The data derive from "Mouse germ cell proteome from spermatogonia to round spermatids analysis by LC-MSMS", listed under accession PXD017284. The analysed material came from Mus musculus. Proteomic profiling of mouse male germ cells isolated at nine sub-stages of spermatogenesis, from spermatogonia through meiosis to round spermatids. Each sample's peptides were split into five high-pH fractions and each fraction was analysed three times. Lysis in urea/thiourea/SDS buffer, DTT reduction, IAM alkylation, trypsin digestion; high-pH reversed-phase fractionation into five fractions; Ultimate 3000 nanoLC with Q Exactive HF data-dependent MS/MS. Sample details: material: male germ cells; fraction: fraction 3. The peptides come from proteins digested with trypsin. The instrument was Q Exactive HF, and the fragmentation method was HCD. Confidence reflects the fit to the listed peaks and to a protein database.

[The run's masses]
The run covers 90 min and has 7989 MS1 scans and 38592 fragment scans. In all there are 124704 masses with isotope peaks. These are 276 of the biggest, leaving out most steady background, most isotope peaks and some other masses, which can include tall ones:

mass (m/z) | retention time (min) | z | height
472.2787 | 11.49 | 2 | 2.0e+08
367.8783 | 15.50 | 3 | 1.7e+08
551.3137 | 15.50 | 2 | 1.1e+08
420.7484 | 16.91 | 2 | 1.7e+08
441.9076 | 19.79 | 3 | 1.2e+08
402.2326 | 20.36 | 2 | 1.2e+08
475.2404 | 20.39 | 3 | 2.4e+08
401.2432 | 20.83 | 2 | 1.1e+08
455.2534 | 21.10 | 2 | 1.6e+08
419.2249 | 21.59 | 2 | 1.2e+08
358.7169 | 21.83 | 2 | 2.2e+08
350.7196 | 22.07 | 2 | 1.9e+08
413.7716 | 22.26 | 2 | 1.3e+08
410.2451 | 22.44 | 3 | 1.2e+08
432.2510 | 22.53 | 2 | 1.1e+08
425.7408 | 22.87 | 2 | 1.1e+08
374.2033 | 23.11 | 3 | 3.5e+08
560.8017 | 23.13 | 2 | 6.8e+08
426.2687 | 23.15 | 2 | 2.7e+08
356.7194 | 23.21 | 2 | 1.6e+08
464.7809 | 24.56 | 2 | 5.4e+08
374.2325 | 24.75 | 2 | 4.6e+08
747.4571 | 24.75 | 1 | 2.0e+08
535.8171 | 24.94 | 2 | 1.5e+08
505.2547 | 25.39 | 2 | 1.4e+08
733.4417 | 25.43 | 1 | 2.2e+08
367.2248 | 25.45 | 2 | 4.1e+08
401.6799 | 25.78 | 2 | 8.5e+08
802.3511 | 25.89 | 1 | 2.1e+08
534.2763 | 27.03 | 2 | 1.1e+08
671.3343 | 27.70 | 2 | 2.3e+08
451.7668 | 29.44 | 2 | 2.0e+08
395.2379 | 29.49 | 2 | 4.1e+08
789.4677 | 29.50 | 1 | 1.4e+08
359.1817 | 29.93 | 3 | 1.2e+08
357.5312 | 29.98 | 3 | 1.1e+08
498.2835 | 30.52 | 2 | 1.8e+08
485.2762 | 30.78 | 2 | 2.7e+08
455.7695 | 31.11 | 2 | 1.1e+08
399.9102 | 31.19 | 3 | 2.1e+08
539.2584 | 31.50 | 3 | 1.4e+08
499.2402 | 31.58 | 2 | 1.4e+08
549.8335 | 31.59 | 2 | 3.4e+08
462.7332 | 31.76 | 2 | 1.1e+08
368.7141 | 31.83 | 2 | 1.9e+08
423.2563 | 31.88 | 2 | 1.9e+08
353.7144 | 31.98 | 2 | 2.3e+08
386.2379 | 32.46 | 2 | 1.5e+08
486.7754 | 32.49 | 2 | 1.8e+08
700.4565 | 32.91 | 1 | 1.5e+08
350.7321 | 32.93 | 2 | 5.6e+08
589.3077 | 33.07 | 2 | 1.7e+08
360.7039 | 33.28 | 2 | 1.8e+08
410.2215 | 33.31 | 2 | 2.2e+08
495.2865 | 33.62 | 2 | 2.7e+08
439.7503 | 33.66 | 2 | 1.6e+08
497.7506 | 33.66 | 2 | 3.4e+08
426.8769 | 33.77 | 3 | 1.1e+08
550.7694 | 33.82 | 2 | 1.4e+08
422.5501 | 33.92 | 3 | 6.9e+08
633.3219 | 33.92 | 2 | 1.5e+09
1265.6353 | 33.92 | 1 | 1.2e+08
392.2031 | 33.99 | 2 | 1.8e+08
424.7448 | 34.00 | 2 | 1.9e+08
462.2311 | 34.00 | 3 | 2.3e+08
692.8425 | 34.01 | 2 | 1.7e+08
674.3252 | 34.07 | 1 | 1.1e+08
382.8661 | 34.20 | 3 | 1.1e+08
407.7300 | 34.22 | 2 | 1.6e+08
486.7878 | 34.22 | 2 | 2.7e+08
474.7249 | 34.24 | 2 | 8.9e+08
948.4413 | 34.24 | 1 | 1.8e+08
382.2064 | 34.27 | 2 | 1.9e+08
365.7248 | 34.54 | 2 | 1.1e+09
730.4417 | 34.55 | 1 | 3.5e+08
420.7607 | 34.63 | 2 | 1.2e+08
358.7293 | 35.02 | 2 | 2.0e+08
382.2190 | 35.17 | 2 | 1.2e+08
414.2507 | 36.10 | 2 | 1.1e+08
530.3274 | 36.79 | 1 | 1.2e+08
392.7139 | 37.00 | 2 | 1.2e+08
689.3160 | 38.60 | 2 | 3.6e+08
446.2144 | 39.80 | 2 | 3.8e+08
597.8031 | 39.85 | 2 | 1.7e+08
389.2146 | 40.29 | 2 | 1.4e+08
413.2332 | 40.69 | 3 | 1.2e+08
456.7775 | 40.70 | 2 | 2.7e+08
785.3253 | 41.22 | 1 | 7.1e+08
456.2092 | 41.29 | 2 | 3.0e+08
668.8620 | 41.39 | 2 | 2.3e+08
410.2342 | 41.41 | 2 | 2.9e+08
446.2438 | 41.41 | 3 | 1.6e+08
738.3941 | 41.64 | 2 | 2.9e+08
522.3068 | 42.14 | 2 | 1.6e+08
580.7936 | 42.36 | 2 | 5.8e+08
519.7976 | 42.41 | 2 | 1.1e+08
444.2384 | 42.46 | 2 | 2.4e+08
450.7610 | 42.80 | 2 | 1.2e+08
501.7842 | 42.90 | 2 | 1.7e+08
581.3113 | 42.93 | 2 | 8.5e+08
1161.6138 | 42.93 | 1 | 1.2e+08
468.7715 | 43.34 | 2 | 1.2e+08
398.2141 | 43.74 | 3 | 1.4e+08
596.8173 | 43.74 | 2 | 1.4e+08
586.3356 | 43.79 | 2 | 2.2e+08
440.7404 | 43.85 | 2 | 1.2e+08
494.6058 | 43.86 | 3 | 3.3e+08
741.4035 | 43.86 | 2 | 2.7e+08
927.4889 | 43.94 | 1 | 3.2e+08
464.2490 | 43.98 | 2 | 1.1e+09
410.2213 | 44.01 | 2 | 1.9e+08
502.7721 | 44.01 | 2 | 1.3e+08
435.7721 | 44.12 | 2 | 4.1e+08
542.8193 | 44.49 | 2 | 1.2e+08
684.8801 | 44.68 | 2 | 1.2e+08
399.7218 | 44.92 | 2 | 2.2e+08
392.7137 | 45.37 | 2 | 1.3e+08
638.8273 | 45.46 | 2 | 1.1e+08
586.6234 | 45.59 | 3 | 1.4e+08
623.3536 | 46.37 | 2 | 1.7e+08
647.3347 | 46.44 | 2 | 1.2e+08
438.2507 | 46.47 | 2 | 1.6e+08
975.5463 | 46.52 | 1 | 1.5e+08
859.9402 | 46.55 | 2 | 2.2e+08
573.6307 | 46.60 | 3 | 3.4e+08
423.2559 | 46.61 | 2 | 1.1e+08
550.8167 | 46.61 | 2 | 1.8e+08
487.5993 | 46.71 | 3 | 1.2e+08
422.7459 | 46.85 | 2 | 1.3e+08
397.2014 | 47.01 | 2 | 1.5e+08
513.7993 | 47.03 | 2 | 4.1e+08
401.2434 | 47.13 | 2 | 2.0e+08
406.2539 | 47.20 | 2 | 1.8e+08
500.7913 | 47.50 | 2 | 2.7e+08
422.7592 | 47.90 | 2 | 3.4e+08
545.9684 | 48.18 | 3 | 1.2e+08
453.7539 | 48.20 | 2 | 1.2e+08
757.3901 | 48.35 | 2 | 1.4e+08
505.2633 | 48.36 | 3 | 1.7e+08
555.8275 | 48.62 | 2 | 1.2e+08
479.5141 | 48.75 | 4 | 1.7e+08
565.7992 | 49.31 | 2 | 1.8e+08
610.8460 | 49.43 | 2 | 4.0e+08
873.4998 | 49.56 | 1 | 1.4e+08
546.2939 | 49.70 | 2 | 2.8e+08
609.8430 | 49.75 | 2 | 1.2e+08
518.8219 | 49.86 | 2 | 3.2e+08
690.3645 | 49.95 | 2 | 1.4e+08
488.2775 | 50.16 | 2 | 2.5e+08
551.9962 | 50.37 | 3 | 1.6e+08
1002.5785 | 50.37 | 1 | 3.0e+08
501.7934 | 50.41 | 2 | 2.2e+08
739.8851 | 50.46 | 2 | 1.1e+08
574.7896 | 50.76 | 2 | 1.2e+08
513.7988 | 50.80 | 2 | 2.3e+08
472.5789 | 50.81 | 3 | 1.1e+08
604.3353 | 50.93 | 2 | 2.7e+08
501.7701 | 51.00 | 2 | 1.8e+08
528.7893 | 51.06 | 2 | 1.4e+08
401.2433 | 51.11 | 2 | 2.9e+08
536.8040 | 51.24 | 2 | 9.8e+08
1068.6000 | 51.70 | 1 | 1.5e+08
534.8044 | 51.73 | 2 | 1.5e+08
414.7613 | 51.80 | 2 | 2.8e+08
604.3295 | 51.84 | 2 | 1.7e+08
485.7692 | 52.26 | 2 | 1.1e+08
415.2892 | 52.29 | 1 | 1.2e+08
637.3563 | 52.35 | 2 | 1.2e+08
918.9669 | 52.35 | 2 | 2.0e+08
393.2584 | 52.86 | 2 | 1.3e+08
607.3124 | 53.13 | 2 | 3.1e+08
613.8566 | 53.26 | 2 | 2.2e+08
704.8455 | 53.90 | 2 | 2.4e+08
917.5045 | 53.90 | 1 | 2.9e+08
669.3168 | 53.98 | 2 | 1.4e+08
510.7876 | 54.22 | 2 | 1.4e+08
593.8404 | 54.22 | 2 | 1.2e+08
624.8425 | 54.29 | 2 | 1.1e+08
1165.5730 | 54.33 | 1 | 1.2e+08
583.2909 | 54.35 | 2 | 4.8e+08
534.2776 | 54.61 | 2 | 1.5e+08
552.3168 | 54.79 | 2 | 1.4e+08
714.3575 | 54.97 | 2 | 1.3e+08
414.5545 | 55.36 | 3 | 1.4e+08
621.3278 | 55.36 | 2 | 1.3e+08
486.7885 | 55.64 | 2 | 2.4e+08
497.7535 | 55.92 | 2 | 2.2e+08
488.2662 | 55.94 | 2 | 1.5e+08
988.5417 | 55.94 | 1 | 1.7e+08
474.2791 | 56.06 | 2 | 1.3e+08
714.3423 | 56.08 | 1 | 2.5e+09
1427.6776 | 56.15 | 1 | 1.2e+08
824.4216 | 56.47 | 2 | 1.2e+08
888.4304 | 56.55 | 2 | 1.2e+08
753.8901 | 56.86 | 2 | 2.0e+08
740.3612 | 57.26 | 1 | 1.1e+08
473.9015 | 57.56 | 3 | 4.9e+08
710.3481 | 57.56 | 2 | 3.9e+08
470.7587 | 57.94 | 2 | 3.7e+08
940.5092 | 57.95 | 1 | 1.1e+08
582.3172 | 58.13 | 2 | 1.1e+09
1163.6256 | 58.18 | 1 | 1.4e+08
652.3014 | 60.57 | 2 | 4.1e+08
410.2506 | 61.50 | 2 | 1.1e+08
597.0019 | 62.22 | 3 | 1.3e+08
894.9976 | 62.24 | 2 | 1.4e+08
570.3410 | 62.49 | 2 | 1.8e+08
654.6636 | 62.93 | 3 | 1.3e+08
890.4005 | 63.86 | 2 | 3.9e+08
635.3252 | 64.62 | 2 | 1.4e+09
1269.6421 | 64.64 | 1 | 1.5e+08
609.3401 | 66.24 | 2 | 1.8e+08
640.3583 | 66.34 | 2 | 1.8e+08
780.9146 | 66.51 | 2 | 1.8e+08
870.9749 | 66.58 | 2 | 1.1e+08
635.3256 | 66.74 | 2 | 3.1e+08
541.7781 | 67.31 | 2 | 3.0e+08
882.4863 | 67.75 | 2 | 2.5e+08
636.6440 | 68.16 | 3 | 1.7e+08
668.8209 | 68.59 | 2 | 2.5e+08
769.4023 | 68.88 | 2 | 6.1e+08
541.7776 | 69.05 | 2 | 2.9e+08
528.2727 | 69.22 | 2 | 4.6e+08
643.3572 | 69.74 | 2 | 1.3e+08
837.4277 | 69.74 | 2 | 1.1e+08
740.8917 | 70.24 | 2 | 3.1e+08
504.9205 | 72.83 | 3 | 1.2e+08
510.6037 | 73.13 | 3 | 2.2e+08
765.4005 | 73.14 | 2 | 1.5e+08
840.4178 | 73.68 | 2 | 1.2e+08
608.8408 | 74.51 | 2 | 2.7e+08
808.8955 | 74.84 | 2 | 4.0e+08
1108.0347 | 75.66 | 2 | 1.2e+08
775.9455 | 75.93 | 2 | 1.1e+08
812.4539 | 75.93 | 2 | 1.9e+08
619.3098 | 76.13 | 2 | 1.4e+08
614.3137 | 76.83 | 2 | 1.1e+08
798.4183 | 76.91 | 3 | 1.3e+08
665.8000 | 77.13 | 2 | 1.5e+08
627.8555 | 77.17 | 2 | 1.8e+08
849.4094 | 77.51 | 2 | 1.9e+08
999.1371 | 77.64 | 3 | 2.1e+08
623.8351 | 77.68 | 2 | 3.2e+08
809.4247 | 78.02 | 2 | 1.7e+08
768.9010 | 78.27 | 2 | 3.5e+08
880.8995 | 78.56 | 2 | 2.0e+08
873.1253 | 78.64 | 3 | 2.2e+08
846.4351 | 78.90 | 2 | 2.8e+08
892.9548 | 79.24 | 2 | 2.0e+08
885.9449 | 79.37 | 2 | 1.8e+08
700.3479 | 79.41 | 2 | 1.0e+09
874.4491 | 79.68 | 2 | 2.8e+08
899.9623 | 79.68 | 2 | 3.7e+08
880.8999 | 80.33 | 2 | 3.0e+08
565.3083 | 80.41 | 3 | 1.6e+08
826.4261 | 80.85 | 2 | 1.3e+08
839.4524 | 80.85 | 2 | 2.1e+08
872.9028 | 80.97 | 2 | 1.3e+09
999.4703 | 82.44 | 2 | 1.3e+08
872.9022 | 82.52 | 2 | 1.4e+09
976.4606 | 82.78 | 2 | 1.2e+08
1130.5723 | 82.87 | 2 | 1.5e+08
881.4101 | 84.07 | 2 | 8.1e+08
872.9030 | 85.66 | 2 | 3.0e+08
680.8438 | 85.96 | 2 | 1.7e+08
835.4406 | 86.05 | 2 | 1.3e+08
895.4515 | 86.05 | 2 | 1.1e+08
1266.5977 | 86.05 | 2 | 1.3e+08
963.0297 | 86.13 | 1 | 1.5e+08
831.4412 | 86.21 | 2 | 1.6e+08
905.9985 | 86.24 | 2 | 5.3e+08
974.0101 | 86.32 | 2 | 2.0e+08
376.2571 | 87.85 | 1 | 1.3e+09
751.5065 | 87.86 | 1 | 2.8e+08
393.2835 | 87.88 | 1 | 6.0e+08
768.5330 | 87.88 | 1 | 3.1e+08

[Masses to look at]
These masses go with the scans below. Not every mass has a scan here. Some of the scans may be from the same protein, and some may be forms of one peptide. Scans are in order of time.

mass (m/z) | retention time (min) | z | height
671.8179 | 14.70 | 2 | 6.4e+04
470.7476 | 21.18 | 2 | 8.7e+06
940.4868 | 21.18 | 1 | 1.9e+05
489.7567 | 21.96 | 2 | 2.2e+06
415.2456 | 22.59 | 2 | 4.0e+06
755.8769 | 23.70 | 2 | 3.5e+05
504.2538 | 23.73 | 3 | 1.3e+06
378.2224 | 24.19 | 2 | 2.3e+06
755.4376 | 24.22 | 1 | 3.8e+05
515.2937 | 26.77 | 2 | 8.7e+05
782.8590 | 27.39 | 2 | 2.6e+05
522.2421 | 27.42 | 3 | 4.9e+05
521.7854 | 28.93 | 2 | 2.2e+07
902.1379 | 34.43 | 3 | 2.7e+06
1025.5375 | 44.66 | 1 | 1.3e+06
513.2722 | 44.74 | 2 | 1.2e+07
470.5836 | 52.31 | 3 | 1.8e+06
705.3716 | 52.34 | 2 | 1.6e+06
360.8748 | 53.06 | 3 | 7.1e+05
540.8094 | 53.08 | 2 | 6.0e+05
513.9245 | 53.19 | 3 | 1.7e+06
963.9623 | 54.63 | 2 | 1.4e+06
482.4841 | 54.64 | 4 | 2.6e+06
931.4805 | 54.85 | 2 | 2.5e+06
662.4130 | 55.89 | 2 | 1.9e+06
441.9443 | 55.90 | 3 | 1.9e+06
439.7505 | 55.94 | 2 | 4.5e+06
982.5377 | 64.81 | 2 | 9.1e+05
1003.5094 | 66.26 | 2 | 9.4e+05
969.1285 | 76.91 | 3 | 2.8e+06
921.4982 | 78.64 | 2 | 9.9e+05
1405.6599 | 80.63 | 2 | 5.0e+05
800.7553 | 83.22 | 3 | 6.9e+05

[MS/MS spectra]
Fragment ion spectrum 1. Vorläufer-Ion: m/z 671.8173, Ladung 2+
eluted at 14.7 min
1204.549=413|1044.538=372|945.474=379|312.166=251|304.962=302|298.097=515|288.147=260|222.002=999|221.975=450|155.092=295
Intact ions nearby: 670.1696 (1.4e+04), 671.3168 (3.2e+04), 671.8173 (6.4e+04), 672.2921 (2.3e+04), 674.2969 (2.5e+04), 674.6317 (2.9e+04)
Top candidate: HC[+57.0215]VSSSSLATHR picked at isotope +1 (60%)
From: Centromere protein U (Cenpu, Q8C4M7), if the peptide is right
What each peak is: 298.097 is b2; 945.474 is y9; 1044.538 is y10

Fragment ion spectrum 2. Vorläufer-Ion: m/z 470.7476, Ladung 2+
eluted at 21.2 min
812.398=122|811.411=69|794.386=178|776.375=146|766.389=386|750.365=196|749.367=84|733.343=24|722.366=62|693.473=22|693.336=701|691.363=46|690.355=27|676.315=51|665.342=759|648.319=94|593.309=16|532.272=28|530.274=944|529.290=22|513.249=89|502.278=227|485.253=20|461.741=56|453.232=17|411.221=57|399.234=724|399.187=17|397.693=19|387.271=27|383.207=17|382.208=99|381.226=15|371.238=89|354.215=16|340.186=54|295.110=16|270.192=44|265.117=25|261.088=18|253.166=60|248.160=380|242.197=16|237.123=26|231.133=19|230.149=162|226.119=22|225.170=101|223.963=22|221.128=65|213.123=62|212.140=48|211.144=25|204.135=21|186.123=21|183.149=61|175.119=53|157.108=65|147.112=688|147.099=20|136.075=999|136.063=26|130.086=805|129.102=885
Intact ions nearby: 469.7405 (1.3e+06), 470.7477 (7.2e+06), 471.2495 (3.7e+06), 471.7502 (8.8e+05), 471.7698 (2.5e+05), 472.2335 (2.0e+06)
Top candidate: RIEMYTK (99%)
From: Synaptonemal complex protein 3 (Sycp3, P70281)
What each peak is: 129.102 is y1-H2O; 130.086 is y1-NH3; 136.075 is imm(Y); 147.112 is y1; 230.149 is y2-H2O; 231.133 is y2-NH3; 237.123 is int. YT-CO; 242.197 is a2; 248.160 is y2; 253.166 is b2-NH3; 261.088 is int. EM; 265.117 is int. YT; 270.192 is b2; 295.110 is int. MY; 371.238 is a3; 381.226 is b3-H2O; 382.208 is b3-NH3; 397.693 is b6++; 399.234 is b3; 411.221 is y3; 461.741 is precursor-H2O++; 502.278 is a4; 513.249 is b4-NH3; 530.274 is b4; 665.342 is a5; 676.315 is b5-NH3; 693.336 is b5; 766.389 is a6; 776.375 is b6-H2O; 794.386 is b6

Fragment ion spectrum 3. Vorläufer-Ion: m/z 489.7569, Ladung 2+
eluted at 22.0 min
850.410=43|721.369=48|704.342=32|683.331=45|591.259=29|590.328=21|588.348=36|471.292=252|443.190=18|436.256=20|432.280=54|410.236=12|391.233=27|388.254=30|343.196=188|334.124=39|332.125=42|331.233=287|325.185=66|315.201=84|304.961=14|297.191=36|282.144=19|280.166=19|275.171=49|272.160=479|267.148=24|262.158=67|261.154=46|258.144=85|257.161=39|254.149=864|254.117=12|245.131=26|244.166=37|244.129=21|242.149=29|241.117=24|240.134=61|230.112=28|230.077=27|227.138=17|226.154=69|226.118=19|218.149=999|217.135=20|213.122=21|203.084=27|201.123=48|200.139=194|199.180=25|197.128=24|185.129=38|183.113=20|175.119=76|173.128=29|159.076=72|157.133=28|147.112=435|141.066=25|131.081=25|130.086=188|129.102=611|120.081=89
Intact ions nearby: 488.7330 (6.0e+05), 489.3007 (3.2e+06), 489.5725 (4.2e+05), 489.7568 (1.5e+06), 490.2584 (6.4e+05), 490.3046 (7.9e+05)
Top candidate: KEMAMLQK (99%)
From: Synaptonemal complex protein 3 (Sycp3, P70281)
What each peak is: 129.102 is y1-H2O; 130.086 is y1-NH3; 147.112 is y1; 240.134 is b2-H2O; 241.117 is b2-NH3; 257.161 is y2-H2O; 258.144 is b2; 275.171 is y2; 388.254 is y3; 443.190 is b4-NH3; 590.328 is y5; 591.259 is b5; 704.342 is b6; 721.369 is y6; 850.410 is y7

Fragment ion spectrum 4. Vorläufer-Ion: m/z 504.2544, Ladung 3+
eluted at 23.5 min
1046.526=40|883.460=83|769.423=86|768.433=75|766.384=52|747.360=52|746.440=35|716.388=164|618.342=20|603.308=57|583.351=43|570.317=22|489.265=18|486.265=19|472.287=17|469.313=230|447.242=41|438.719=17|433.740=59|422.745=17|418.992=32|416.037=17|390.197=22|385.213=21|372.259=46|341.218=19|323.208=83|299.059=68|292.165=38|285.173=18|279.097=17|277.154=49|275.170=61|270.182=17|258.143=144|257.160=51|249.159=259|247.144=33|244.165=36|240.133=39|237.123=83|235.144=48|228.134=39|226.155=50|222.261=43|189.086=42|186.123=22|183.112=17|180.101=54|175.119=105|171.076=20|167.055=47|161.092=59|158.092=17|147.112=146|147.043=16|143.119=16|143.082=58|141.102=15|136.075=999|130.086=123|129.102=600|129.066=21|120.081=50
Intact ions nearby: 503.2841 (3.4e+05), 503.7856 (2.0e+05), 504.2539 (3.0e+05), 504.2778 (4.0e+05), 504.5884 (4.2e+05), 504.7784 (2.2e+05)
Top candidate: YLSTYDGQNPPKK (99%)
From: NF-kappa-B-repressing factor (Nkrf, Q8BY02)
What each peak is: 129.102 is y1-H2O; 130.086 is y1-NH3; 136.075 is imm(Y); 147.112 is y1; 161.092 is int. ST-CO; 171.076 is int. ST-H2O; 189.086 is int. ST; 226.155 is int. PK; 249.159 is a2; 277.154 is b2; 279.097 is int. YD; 323.208 is int. PPK; 372.259 is y3; 469.313 is y4; 583.351 is y5; 768.433 is y7; 883.460 is y8; 1046.526 is y9
Probable second peptide in the scan: YKLNVDQK [z=2] - 275.170 is y2; 292.165 is b2; 390.197 is y3; 489.265 is y4; 603.308 is y5; 716.388 is y6

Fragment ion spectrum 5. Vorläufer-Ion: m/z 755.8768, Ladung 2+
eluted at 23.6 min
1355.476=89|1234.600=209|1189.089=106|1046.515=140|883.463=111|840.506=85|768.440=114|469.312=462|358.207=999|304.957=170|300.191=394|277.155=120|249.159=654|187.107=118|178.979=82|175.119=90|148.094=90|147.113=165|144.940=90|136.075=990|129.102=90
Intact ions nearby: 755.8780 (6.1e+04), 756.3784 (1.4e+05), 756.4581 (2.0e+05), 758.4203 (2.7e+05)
The same neutral mass as scan 4, at another charge and at about the same time. The peaks in common include scan 4's b2, y1, y4, y7, y8 and y9.
Top candidate: YLSTYDGQNPPKK (99%)
From: NF-kappa-B-repressing factor (Nkrf, Q8BY02)
What each peak is: 129.102 is y1-H2O; 136.075 is imm(Y); 147.113 is y1; 249.159 is a2; 277.155 is b2; 469.312 is y4; 768.440 is y7; 883.463 is y8; 1046.515 is y9; 1234.600 is y11

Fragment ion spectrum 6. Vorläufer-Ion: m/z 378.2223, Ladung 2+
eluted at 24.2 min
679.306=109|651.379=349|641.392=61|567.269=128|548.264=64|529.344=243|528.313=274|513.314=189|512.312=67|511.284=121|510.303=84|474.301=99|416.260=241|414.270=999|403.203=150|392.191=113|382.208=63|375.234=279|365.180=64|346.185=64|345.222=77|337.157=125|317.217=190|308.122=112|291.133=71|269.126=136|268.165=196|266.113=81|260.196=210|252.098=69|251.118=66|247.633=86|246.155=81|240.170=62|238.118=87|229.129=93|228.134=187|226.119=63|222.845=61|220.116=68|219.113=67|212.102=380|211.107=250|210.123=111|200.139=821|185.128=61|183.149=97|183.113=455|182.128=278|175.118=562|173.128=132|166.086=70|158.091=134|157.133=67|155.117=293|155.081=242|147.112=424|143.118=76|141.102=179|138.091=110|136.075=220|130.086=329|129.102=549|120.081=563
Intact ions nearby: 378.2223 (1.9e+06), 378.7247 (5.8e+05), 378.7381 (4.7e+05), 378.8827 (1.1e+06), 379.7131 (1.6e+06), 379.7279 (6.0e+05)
Top candidate: NLNPGLK (99%)
From: Inactive phospholipase C-like protein 2 (Plcl2, Q8K394)
What each peak is: 129.102 is y1-H2O; 130.086 is y1-NH3; 147.112 is y1; 200.139 is a2; 210.123 is b2-H2O; 211.107 is b2-NH3; 228.134 is b2; 260.196 is y2; 268.165 is int. PGL; 269.126 is int. NPG; 317.217 is y3; 382.208 is int. LNPG; 414.270 is y4; 511.284 is y5-NH3; 528.313 is y5; 641.392 is y6

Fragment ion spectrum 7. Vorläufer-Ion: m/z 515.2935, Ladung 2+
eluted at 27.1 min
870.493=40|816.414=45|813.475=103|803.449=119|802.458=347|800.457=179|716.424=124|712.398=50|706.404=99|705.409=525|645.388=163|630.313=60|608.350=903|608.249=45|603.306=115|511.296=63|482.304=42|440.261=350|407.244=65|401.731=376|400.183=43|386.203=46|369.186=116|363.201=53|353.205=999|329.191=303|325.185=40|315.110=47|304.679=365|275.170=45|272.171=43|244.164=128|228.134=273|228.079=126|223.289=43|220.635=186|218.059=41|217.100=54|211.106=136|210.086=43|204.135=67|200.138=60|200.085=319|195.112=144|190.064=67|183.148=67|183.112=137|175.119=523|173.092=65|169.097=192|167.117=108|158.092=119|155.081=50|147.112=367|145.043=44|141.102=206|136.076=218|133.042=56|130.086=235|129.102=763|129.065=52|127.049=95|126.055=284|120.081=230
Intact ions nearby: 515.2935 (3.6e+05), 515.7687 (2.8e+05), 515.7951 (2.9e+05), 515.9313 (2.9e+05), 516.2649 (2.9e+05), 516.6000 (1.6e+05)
Top candidate: LNPPPAPPAR (99%)
From: WAS/WASL-interacting protein family member 3 (Wipf3, P0C7L0)
What each peak is: 141.102 is int. PA-CO; 158.092 is y1-NH3; 167.117 is int. PP-CO; 169.097 is int. PA; 175.119 is y1; 195.112 is int. PP; 200.138 is a2; 211.106 is b2-NH3; 228.134 is b2; 304.679 is y6++; 325.185 is b3; 353.205 is y7++; 363.201 is int. PPPA; 401.731 is y8++; 440.261 is y4; 511.296 is y5; 608.350 is y6; 705.409 is y7; 802.458 is y8

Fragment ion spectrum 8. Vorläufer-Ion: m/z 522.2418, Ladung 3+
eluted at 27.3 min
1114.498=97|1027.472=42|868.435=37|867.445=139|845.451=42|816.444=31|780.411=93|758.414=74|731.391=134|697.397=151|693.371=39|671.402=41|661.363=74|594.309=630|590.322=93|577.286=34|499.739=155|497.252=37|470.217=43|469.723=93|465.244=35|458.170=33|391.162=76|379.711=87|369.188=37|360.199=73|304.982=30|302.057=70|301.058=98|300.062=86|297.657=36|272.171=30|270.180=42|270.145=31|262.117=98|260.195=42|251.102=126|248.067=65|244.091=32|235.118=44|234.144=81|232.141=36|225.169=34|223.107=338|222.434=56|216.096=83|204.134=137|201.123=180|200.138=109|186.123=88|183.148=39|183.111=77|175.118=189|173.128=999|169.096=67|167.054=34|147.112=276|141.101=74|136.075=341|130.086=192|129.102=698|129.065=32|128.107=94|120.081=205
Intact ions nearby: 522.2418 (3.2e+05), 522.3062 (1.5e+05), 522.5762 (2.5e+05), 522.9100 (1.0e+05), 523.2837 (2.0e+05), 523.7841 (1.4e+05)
Top candidate: SISYSC[+57.0215]SSVPHQGR (99%)
From: GATOR2 complex protein MIOS (Mios, Q8VE19)
What each peak is: 136.075 is imm(Y); 173.128 is a2; 175.118 is y1; 183.111 is b2-H2O; 201.123 is b2; 232.141 is y2; 270.145 is b3-H2O; 297.657 is y5++; 360.199 is y3; 497.252 is y4; 577.286 is y5-NH3; 594.309 is y5; 693.371 is y6; 780.411 is y7; 867.445 is y8; 1027.472 is y9; 1114.498 is y10

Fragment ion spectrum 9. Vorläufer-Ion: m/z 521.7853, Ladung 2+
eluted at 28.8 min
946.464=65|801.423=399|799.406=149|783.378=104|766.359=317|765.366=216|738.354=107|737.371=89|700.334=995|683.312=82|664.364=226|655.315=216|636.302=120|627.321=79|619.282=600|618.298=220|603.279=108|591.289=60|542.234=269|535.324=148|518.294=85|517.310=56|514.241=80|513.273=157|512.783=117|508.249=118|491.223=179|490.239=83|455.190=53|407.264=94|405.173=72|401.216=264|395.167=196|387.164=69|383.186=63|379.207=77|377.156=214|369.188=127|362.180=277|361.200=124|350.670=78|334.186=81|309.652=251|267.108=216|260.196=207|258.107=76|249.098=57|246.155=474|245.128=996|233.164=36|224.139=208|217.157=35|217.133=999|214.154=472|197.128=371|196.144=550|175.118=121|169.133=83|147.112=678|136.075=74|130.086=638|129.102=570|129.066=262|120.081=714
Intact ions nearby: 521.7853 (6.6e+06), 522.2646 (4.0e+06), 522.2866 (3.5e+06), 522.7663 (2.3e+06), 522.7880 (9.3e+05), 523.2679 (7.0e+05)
Top candidate: QIHEQFIK (99%)
From: Synaptonemal complex protein 3 (Sycp3, P70281)
What each peak is: 120.081 is imm(F); 129.102 is y1-H2O; 130.086 is y1-NH3; 147.112 is y1; 214.154 is a2; 224.139 is b2-H2O; 249.098 is int. HE-H2O; 258.107 is int. EQ; 260.196 is y2; 267.108 is int. HE; 309.652 is b5-H2O++; 361.200 is b3-H2O; 362.180 is b3-NH3; 377.156 is int. HEQ-H2O; 379.207 is b3; 383.186 is b6-H2O++; 387.164 is int. EQF-H2O; 395.167 is int. HEQ; 401.216 is y6++; 405.173 is int. EQF; 407.264 is y3; 490.239 is b4-H2O; 491.223 is b4-NH3; 508.249 is b4; 512.783 is precursor-H2O++; 513.273 is precursor-NH3++; 517.310 is y4-H2O; 518.294 is y4-NH3; 535.324 is y4; 542.234 is int. HEQF; 618.298 is b5-H2O; 619.282 is b5-NH3; 636.302 is b5; 664.364 is y5; 765.366 is b6-H2O; 783.378 is b6; 801.423 is y6

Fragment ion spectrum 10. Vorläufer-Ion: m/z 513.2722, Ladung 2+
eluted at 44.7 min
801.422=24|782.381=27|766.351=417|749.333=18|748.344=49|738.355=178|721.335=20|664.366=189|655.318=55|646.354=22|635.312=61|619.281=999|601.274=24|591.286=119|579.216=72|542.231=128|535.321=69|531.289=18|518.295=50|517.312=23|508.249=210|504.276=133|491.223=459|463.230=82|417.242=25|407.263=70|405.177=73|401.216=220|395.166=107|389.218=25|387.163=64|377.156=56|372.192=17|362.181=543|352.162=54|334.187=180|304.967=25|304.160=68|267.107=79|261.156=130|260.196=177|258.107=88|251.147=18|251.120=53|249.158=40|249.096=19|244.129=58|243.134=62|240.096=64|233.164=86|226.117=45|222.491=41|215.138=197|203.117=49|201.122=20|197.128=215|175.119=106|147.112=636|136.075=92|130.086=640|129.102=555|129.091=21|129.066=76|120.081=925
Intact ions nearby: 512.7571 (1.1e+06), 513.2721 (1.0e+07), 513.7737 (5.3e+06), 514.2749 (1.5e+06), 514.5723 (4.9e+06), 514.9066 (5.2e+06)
Relative to scan 9, the neutral mass is about 17.03 Da lighter. The peaks in common include scan 9's y1, y2, y3, y4, y5, y6 and y6++. Shifted by that mass: that scan's b3 to 362.181, b4 to 491.223, b5 to 619.281, b6 to 766.351.
Top candidate: [-17.0265]-QIHEQFIK (99%)
From: Synaptonemal complex protein 3 (Sycp3, P70281)
What each peak is: 120.081 is imm(F); 129.102 is y1-H2O; 130.086 is y1-NH3; 147.112 is y1; 197.128 is a2; 240.096 is int. EQ-H2O; 249.096 is int. HE-H2O; 251.147 is int. IH; 258.107 is int. EQ; 260.196 is y2; 267.107 is int. HE; 334.187 is a3; 362.181 is b3; 377.156 is int. HEQ-H2O; 387.163 is int. EQF-H2O; 389.218 is int. QFI; 395.166 is int. HEQ; 401.216 is y6++; 405.177 is int. EQF; 407.263 is y3; 463.230 is a4; 491.223 is b4; 508.249 is int. IHEQ; 517.312 is y4-H2O; 518.295 is y4-NH3; 535.321 is y4; 542.231 is int. HEQF; 591.286 is a5; 601.274 is b5-H2O; 619.281 is b5; 646.354 is y5-H2O; 664.366 is y5; 738.355 is a6; 748.344 is b6-H2O; 766.351 is b6; 801.422 is y6

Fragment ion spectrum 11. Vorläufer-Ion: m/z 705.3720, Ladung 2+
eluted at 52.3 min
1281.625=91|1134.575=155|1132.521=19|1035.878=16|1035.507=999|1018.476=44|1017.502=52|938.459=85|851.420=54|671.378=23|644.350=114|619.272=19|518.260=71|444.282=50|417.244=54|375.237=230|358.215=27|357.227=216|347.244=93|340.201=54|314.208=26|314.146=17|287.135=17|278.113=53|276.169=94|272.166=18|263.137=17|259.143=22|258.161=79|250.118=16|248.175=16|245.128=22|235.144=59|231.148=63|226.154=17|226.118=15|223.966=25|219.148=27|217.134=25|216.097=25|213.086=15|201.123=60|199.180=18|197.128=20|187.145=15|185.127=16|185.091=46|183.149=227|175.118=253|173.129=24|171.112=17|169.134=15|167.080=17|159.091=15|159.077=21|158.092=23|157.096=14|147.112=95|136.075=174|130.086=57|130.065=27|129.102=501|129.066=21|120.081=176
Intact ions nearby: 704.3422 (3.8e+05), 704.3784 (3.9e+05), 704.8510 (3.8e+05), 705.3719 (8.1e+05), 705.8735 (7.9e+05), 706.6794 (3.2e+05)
Top candidate: KFVPSFSAEIER (99%)
From: Origin recognition complex subunit 2 (Orc2, Q60862)
What each peak is: 120.081 is imm(F); 157.096 is int. PS-CO; 158.092 is y1-NH3; 159.077 is int. SA; 167.080 is int. PS-H2O; 169.134 is int. VP-CO; 175.118 is y1; 185.091 is int. PS; 197.128 is int. VP; 248.175 is a2; 258.161 is b2-H2O; 259.143 is b2-NH3; 276.169 is b2; 287.135 is y2-NH3; 347.244 is a3; 357.227 is b3-H2O; 358.215 is b3-NH3; 375.237 is b3; 417.244 is y3; 518.260 is y9++; 619.272 is int. PSFSAE; 851.420 is y7; 938.459 is y8; 1017.502 is y9-H2O; 1018.476 is y9-NH3; 1035.507 is y9; 1134.575 is y10

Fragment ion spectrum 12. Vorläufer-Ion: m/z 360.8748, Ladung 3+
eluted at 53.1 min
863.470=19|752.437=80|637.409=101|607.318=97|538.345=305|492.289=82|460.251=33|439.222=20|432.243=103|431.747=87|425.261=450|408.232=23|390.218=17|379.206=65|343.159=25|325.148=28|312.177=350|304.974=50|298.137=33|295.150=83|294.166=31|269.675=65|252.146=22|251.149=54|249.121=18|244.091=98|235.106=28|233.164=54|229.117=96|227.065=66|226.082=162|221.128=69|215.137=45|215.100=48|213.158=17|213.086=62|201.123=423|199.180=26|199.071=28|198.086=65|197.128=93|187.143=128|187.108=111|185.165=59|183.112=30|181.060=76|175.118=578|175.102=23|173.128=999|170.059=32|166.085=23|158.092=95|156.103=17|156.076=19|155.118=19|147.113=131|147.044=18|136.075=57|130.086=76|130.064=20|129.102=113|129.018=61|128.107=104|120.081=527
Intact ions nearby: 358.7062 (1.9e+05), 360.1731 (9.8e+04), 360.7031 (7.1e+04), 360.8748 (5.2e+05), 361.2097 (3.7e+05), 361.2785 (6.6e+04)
Top candidate: SLQDVLLHR (99%)
From: Dual serine/threonine and tyrosine protein kinase (Dstyk, Q6XUX1)
What each peak is: 158.092 is y1-NH3; 173.128 is a2; 175.118 is y1; 183.112 is b2-H2O; 185.165 is int. VL-CO; 187.108 is int. DV-CO; 201.123 is b2; 213.158 is int. VL; 215.100 is int. DV; 244.091 is int. QD; 251.149 is int. LH; 269.675 is y4++; 294.166 is y2-H2O; 295.150 is y2-NH3; 312.177 is y2; 343.159 is int. QDV; 408.232 is y3-NH3; 425.261 is y3; 431.747 is y7-H2O++; 432.243 is y7-NH3++; 538.345 is y4; 637.409 is y5; 752.437 is y6; 863.470 is y7-NH3

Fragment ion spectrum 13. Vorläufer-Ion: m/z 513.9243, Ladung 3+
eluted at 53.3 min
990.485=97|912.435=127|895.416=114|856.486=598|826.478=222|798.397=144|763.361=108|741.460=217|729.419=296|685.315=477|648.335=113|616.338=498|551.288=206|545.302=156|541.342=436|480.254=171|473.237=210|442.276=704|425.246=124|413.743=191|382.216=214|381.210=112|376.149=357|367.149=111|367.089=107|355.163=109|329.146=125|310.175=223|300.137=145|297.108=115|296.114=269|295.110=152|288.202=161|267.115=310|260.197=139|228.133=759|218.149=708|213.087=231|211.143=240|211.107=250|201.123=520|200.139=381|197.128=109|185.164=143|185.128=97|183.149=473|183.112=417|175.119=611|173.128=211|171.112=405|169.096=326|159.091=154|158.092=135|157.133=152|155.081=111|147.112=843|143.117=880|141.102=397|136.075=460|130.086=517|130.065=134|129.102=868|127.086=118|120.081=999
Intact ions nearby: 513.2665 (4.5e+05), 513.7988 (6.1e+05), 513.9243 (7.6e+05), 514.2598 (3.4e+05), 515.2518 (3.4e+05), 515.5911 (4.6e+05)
Top candidate: PAMLHNIDQEMLK (90%)
From: COP9 signalosome complex subunit 3 (Cops3, O88543)
What each peak is: 129.102 is y1-H2O; 130.086 is y1-NH3; 141.102 is a2; 147.112 is y1; 169.096 is b2; 260.197 is y2; 300.137 is b3; 648.335 is y5; 763.361 is y6; 990.485 is y8

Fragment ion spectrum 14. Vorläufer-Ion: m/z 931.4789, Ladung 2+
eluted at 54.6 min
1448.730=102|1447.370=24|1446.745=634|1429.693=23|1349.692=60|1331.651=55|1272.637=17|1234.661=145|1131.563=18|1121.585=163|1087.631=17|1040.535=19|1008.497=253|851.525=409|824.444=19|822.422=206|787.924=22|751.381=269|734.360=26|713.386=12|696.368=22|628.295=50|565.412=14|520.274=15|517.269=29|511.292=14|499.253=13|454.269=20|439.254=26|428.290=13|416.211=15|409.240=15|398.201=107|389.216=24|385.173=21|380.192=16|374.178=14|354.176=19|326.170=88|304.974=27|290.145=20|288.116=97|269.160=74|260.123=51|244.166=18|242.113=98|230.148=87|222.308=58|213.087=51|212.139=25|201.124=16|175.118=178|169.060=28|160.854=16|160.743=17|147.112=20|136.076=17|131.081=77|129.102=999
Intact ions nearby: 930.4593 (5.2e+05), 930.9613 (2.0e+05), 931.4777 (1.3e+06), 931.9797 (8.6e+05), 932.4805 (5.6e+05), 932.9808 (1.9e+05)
Top candidate: [+42.0106]-SGTKPDILWAPHQVDR (99%)
From: GATOR2 complex protein MIOS (Mios, Q8VE19)
What each peak is: 169.060 is b2-H2O; 175.118 is y1; 212.139 is int. TK-H2O; 213.087 is int. PD; 230.148 is int. TK; 260.123 is a3; 288.116 is b3; 290.145 is y2; 326.170 is int. PDI; 389.216 is y3; 398.201 is b4-H2O; 416.211 is b4; 439.254 is int. PDIL; 499.253 is y4-H2O; 517.269 is y4; 628.295 is b6; 696.368 is int. PDILWA; 734.360 is y6-NH3; 751.381 is y6; 787.924 is y13++; 822.422 is y7; 1008.497 is y8; 1040.535 is b9; 1121.585 is y9; 1234.661 is y10; 1349.692 is y11; 1446.745 is y12

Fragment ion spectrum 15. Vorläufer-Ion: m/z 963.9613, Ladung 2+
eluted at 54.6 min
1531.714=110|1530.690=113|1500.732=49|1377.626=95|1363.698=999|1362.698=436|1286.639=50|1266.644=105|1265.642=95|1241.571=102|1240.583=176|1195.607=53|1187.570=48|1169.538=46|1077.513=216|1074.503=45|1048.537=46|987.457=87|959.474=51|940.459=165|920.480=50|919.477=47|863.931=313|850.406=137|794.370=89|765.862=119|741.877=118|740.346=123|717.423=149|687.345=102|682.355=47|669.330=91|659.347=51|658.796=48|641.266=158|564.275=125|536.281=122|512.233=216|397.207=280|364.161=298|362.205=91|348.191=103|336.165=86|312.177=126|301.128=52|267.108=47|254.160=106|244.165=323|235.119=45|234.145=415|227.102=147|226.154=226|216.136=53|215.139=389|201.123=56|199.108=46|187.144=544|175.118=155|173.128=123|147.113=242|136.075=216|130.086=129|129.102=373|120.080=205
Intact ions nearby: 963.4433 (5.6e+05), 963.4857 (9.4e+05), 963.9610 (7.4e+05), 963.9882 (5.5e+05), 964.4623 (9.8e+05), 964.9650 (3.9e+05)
Top candidate: TLFSTHYHSLVEDYSK (99%)
From: DNA mismatch repair protein Msh6 (Msh6, P54276)
What each peak is: 120.080 is imm(F); 129.102 is y1-H2O; 130.086 is y1-NH3; 136.075 is imm(Y); 147.113 is y1; 173.128 is int. SL-CO; 187.144 is a2; 201.123 is int. SL; 215.139 is b2; 216.136 is y2-H2O; 234.145 is y2; 301.128 is int. HY; 348.191 is int. LFS; 362.205 is b3; 397.207 is y3; 512.233 is y4; 641.266 is y5; 659.347 is a6; 669.330 is b6-H2O; 687.345 is b6; 740.346 is y6; 765.862 is b13++; 850.406 is b7; 940.459 is y8; 959.474 is a8; 987.457 is b8; 1074.503 is b9; 1077.513 is y9; 1187.570 is b10; 1240.583 is y10; 1286.639 is b11; 1377.626 is y11

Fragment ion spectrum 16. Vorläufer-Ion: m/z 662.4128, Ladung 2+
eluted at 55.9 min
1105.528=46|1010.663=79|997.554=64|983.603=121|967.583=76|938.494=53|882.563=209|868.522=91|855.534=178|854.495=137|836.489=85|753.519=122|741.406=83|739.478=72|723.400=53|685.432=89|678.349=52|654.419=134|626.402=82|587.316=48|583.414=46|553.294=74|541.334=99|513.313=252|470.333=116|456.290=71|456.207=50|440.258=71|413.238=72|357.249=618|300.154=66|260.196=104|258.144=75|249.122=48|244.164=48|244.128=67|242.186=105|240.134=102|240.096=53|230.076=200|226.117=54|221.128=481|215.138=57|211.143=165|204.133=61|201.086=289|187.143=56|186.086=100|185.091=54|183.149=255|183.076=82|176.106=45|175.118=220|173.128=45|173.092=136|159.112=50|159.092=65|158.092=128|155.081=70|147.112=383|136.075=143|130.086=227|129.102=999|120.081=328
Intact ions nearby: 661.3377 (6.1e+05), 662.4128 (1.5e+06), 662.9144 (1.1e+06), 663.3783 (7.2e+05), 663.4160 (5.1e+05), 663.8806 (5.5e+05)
Top candidate: EALKEAVILPIK (99%)
From: Vacuolar protein sorting-associated protein 4A (Vps4a, Q8VEJ9) (or a close relative)
What each peak is: 129.102 is y1-H2O; 130.086 is y1-NH3; 147.112 is y1; 173.092 is a2; 183.076 is b2-H2O; 201.086 is b2; 242.186 is y2-H2O; 260.196 is y2; 300.154 is int. EAV; 357.249 is y3; 413.238 is int. EAVI; 470.333 is y4; 553.294 is b5-H2O; 583.414 is y5; 723.400 is b7-H2O; 741.406 is b7; 753.519 is y7; 836.489 is b8-H2O; 854.495 is b8; 882.563 is y8; 967.583 is b9; 1010.663 is y9

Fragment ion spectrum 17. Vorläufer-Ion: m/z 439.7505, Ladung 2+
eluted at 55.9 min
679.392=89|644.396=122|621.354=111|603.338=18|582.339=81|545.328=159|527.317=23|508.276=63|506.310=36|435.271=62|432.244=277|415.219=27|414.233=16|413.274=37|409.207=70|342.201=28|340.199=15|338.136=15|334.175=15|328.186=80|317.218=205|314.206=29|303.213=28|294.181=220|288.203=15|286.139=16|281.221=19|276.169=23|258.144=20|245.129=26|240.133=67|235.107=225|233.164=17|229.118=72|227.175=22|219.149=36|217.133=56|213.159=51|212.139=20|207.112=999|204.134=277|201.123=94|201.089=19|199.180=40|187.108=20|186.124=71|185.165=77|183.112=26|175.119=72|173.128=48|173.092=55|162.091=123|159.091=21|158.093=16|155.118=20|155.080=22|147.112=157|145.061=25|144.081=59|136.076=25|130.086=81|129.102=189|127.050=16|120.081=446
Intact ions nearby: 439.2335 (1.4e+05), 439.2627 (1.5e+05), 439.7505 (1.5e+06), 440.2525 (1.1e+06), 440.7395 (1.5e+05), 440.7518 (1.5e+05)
Top candidate: GSILVDFK (99%)
From: DNA helicase MCM8 (Mcm8, Q9CWV1)
What each peak is: 120.081 is imm(F); 127.050 is b2-H2O; 129.102 is y1-H2O; 130.086 is y1-NH3; 145.061 is b2; 147.112 is y1; 240.133 is b3-H2O; 258.144 is b3; 276.169 is y2-H2O; 294.181 is y2; 314.206 is int. SIL; 328.186 is int. LVD; 409.207 is y3; 413.274 is int. SILV; 508.276 is y4; 621.354 is y5

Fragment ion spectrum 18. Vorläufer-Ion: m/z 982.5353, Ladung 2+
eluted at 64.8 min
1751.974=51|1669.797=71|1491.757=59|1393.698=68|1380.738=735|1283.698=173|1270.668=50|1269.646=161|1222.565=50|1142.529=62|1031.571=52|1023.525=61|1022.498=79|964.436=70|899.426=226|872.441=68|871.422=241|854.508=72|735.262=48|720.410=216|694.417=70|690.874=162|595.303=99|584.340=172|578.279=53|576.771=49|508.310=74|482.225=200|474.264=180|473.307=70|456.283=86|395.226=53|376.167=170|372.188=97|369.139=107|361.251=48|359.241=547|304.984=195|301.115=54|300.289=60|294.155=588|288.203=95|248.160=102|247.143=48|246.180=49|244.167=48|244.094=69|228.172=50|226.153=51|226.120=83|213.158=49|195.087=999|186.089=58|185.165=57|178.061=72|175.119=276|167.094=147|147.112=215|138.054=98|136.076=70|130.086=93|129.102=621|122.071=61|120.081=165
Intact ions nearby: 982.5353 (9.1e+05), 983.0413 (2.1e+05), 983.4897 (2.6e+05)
Top candidate: VLKDQPPNSVEGLLN[+0.9840]ALR (90%)
From: CYFIP-related Rac1 interactor B (Cyrib, Q921M7)
What each peak is: 175.119 is y1; 185.165 is a2; 213.158 is b2; 288.203 is y2; 359.241 is y3; 372.188 is int. KDQ; 456.283 is b4; 474.264 is y4; 584.340 is b5; 595.303 is b11-H2O++; 690.874 is y13++; 1283.698 is y12; 1380.738 is y13; 1491.757 is y14-NH3

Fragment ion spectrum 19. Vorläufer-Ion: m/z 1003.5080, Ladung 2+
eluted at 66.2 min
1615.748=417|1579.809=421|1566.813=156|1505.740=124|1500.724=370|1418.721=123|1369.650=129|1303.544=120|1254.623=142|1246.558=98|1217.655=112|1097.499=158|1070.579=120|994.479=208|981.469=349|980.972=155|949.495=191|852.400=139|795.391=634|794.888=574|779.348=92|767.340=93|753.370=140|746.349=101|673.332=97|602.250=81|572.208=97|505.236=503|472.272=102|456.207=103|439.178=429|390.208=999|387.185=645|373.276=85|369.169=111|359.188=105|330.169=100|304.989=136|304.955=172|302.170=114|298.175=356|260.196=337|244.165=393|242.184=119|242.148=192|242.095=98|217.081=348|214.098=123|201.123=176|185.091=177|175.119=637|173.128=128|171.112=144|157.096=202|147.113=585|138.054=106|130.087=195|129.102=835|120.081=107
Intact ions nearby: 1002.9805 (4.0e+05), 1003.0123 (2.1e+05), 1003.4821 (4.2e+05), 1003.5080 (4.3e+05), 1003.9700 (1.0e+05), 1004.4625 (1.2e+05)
Top candidate: TDLGISNSFSHSSGELLIK picked at isotope +1 (99%)
From: Zinc finger FYVE domain-containing protein (Zfyve9, A2A8R0)
What each peak is: 120.081 is imm(F); 129.102 is y1-H2O; 130.087 is y1-NH3; 147.113 is y1; 217.081 is b2; 242.184 is y2-H2O; 260.196 is y2; 302.170 is a3; 330.169 is b3; 373.276 is y3; 387.185 is b4; 753.370 is y14++; 1070.579 is y10; 1217.655 is y11; 1246.558 is b12; 1418.721 is y13; 1505.740 is y14; 1615.748 is b16-NH3

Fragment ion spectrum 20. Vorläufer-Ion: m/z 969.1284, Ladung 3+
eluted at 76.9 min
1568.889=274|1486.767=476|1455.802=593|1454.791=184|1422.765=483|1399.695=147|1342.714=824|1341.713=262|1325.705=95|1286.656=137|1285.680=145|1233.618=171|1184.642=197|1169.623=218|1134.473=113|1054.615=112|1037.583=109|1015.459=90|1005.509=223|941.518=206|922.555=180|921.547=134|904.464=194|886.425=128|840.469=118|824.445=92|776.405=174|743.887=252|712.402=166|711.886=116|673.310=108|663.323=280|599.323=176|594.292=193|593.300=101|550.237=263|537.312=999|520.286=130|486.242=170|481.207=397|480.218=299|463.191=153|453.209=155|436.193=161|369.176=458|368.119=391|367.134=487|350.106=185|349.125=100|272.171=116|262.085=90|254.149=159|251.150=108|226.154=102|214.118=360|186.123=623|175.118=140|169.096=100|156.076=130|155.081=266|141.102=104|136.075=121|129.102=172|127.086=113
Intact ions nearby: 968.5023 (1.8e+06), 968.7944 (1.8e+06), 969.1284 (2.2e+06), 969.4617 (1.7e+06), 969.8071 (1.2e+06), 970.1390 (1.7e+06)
Top candidate: unassigned

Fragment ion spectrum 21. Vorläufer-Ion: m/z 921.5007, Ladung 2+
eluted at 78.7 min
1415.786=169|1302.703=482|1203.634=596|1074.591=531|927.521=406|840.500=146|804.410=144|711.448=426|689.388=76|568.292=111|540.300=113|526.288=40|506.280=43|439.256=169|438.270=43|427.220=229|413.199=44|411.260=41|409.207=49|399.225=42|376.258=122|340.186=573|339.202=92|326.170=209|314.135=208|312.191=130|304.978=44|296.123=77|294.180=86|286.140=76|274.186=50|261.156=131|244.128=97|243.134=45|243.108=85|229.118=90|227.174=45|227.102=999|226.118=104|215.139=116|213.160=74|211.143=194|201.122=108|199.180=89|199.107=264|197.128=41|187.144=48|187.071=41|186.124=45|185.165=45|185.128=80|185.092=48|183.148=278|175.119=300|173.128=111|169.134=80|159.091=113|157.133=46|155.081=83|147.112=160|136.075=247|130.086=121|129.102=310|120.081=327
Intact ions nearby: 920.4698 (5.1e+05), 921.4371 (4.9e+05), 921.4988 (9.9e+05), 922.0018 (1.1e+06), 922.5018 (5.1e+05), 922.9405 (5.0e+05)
Top candidate: LSPEIVEFSEPLQVVR (99%)
From: Transmembrane prolyl 4-hydroxylase (P4htm, Q8BG58)
What each peak is: 120.081 is imm(F); 173.128 is a2; 175.119 is y1; 201.122 is b2; 274.186 is y2; 296.123 is int. SPE-H2O; 314.135 is int. SPE; 339.202 is int. PLQ; 340.186 is int. PEI; 399.225 is a4; 409.207 is b4-H2O; 427.220 is b4; 438.270 is int. PLQV; 439.256 is int. PEIV; 540.300 is b5; 568.292 is int. PEIVE; 711.448 is y6; 927.521 is y8; 1074.591 is y9; 1203.634 is y10; 1302.703 is y11; 1415.786 is y12

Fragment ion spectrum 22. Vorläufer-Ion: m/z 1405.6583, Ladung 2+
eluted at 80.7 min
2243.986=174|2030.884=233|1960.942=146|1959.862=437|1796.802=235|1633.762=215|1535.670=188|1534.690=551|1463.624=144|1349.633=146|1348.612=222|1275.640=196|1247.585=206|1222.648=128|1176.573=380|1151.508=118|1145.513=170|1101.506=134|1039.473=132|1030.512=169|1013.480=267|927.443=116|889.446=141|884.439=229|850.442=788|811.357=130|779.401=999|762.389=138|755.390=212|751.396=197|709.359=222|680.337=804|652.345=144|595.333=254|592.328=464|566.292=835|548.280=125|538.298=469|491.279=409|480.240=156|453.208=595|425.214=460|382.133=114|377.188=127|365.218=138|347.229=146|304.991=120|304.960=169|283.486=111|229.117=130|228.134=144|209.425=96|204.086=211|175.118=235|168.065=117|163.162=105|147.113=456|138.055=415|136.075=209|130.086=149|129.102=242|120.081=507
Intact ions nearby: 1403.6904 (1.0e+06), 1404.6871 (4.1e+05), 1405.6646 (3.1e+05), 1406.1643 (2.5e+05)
Top candidate: VTDHLNVAYYVADTFSEEYTGSSLK picked at isotope +1 (99%)
From: DnaJ homolog subfamily B member 12 (Dnajb12, Q9QYI4)
What each peak is: 120.081 is imm(F); 129.102 is y1-H2O; 130.086 is y1-NH3; 136.075 is imm(Y); 147.113 is y1; 228.134 is int. LN; 347.229 is y3; 425.214 is a4; 453.208 is b4; 491.279 is y5; 538.298 is a5; 548.280 is b5-H2O; 566.292 is b5; 592.328 is y6; 652.345 is a6; 680.337 is b6; 755.390 is y7; 762.389 is b7-NH3; 779.401 is b7; 850.442 is b8; 884.439 is y8; 1013.480 is y9; 1151.508 is b20-NH3++; 1176.573 is b10; 1247.585 is y11; 1275.640 is b11; 1348.612 is y12; 1534.690 is y14; 1633.762 is y15; 1796.802 is y16; 1959.862 is y17; 2030.884 is y18

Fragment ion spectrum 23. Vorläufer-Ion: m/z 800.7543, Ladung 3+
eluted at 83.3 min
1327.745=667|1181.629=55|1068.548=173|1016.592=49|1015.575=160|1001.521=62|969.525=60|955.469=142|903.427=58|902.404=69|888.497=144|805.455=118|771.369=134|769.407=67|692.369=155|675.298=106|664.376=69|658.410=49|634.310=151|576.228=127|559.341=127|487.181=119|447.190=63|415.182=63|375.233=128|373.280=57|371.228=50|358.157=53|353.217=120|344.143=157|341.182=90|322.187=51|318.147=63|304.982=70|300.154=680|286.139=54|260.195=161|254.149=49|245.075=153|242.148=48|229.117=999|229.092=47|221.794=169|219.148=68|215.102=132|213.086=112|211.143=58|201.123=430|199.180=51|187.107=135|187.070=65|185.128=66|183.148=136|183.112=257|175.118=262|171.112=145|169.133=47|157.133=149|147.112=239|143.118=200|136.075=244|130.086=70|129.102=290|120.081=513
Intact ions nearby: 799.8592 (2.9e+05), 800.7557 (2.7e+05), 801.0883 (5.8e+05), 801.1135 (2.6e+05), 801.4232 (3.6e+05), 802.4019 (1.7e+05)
Top candidate: LDAVEDLM[+15.9949]AVPDKVTEVADLLK (98%)
From: DNA mismatch repair protein Msh6 (Msh6, P54276)
What each peak is: 129.102 is y1-H2O; 130.086 is y1-NH3; 147.112 is y1; 201.123 is a2; 229.117 is b2; 260.195 is y2; 286.139 is int. DAV; 300.154 is b3; 318.147 is int. M[+15.9949]AV; 341.182 is int. PDK; 344.143 is int. VED; 358.157 is int. EDL; 373.280 is y3; 415.182 is int. DAVE; 447.190 is int. DLM[+15.9949]A; 559.341 is y5; 658.410 is y6; 664.376 is y12++; 888.497 is y8; 969.525 is y18-CH4SO++; 1001.521 is y18++; 1327.745 is y12

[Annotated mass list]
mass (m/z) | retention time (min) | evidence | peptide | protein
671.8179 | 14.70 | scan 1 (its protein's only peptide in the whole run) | HC[+57.0215]VSSSSLATHR picked at isotope +1 (uncertain) | Cenpu, if the peptide is right (rests on one peptide)
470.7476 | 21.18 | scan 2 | RIEMYTK | Sycp3
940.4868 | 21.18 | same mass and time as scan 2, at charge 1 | RIEMYTK | Sycp3
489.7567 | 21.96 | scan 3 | KEMAMLQK | Sycp3
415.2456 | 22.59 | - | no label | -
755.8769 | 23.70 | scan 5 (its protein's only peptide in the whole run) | YLSTYDGQNPPKK | Nkrf (rests on one peptide)
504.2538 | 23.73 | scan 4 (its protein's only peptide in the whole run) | YLSTYDGQNPPKK | Nkrf (rests on one peptide)
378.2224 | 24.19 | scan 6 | NLNPGLK | Plcl2
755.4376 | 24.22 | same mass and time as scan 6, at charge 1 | NLNPGLK | Plcl2
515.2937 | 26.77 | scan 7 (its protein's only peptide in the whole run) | LNPPPAPPAR | Wipf3 (rests on one peptide)
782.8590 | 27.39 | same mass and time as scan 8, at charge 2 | SISYSC[+57.0215]SSVPHQGR | Mios
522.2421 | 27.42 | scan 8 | SISYSC[+57.0215]SSVPHQGR | Mios
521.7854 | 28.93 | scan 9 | QIHEQFIK | Sycp3
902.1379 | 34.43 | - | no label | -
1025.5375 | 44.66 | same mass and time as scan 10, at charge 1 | [-17.0265]-QIHEQFIK | Sycp3
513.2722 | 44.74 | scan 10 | [-17.0265]-QIHEQFIK | Sycp3
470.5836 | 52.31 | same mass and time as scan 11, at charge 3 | KFVPSFSAEIER | Orc2
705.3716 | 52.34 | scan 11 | KFVPSFSAEIER | Orc2
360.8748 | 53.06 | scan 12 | SLQDVLLHR | Dstyk
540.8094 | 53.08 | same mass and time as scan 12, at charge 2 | SLQDVLLHR | Dstyk
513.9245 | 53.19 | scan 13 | PAMLHNIDQEMLK | Cops3
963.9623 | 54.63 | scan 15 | TLFSTHYHSLVEDYSK | Msh6
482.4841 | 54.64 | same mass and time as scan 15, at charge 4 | TLFSTHYHSLVEDYSK | Msh6
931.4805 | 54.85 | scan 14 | [+42.0106]-SGTKPDILWAPHQVDR | Mios
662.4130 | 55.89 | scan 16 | EALKEAVILPIK | Vps4a (or a close relative)
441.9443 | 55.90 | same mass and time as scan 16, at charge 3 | EALKEAVILPIK | Vps4a (or a close relative)
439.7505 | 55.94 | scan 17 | GSILVDFK | Mcm8
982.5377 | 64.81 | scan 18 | VLKDQPPNSVEGLLN[+0.9840]ALR | Cyrib
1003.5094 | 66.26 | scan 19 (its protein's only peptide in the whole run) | TDLGISNSFSHSSGELLIK picked at isotope +1 | Zfyve9 (rests on one peptide)
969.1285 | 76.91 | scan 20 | no label | -
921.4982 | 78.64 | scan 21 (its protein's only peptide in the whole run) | LSPEIVEFSEPLQVVR | P4htm (rests on one peptide)
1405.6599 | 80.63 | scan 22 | VTDHLNVAYYVADTFSEEYTGSSLK picked at isotope +1 | Dnajb12
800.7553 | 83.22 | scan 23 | LDAVEDLM[+15.9949]AVPDKVTEVADLLK | Msh6

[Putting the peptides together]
- Scans 2, 3, 9 and 10: 3 peptides of Synaptonemal complex protein 3 (Sycp3, P70281). These scans cover residues 109-115, 195-202 and 224-231 of its 254 residues.
- Scans 8 and 14: 2 peptides of GATOR2 complex protein MIOS (Mios, Q8VE19). These scans cover residues 2-17 and 743-756 of its 875 residues.
- Scans 15 and 23: 2 peptides of DNA mismatch repair protein Msh6 (Msh6, P54276). These scans cover residues 789-810 and 1241-1256 of its 1358 residues.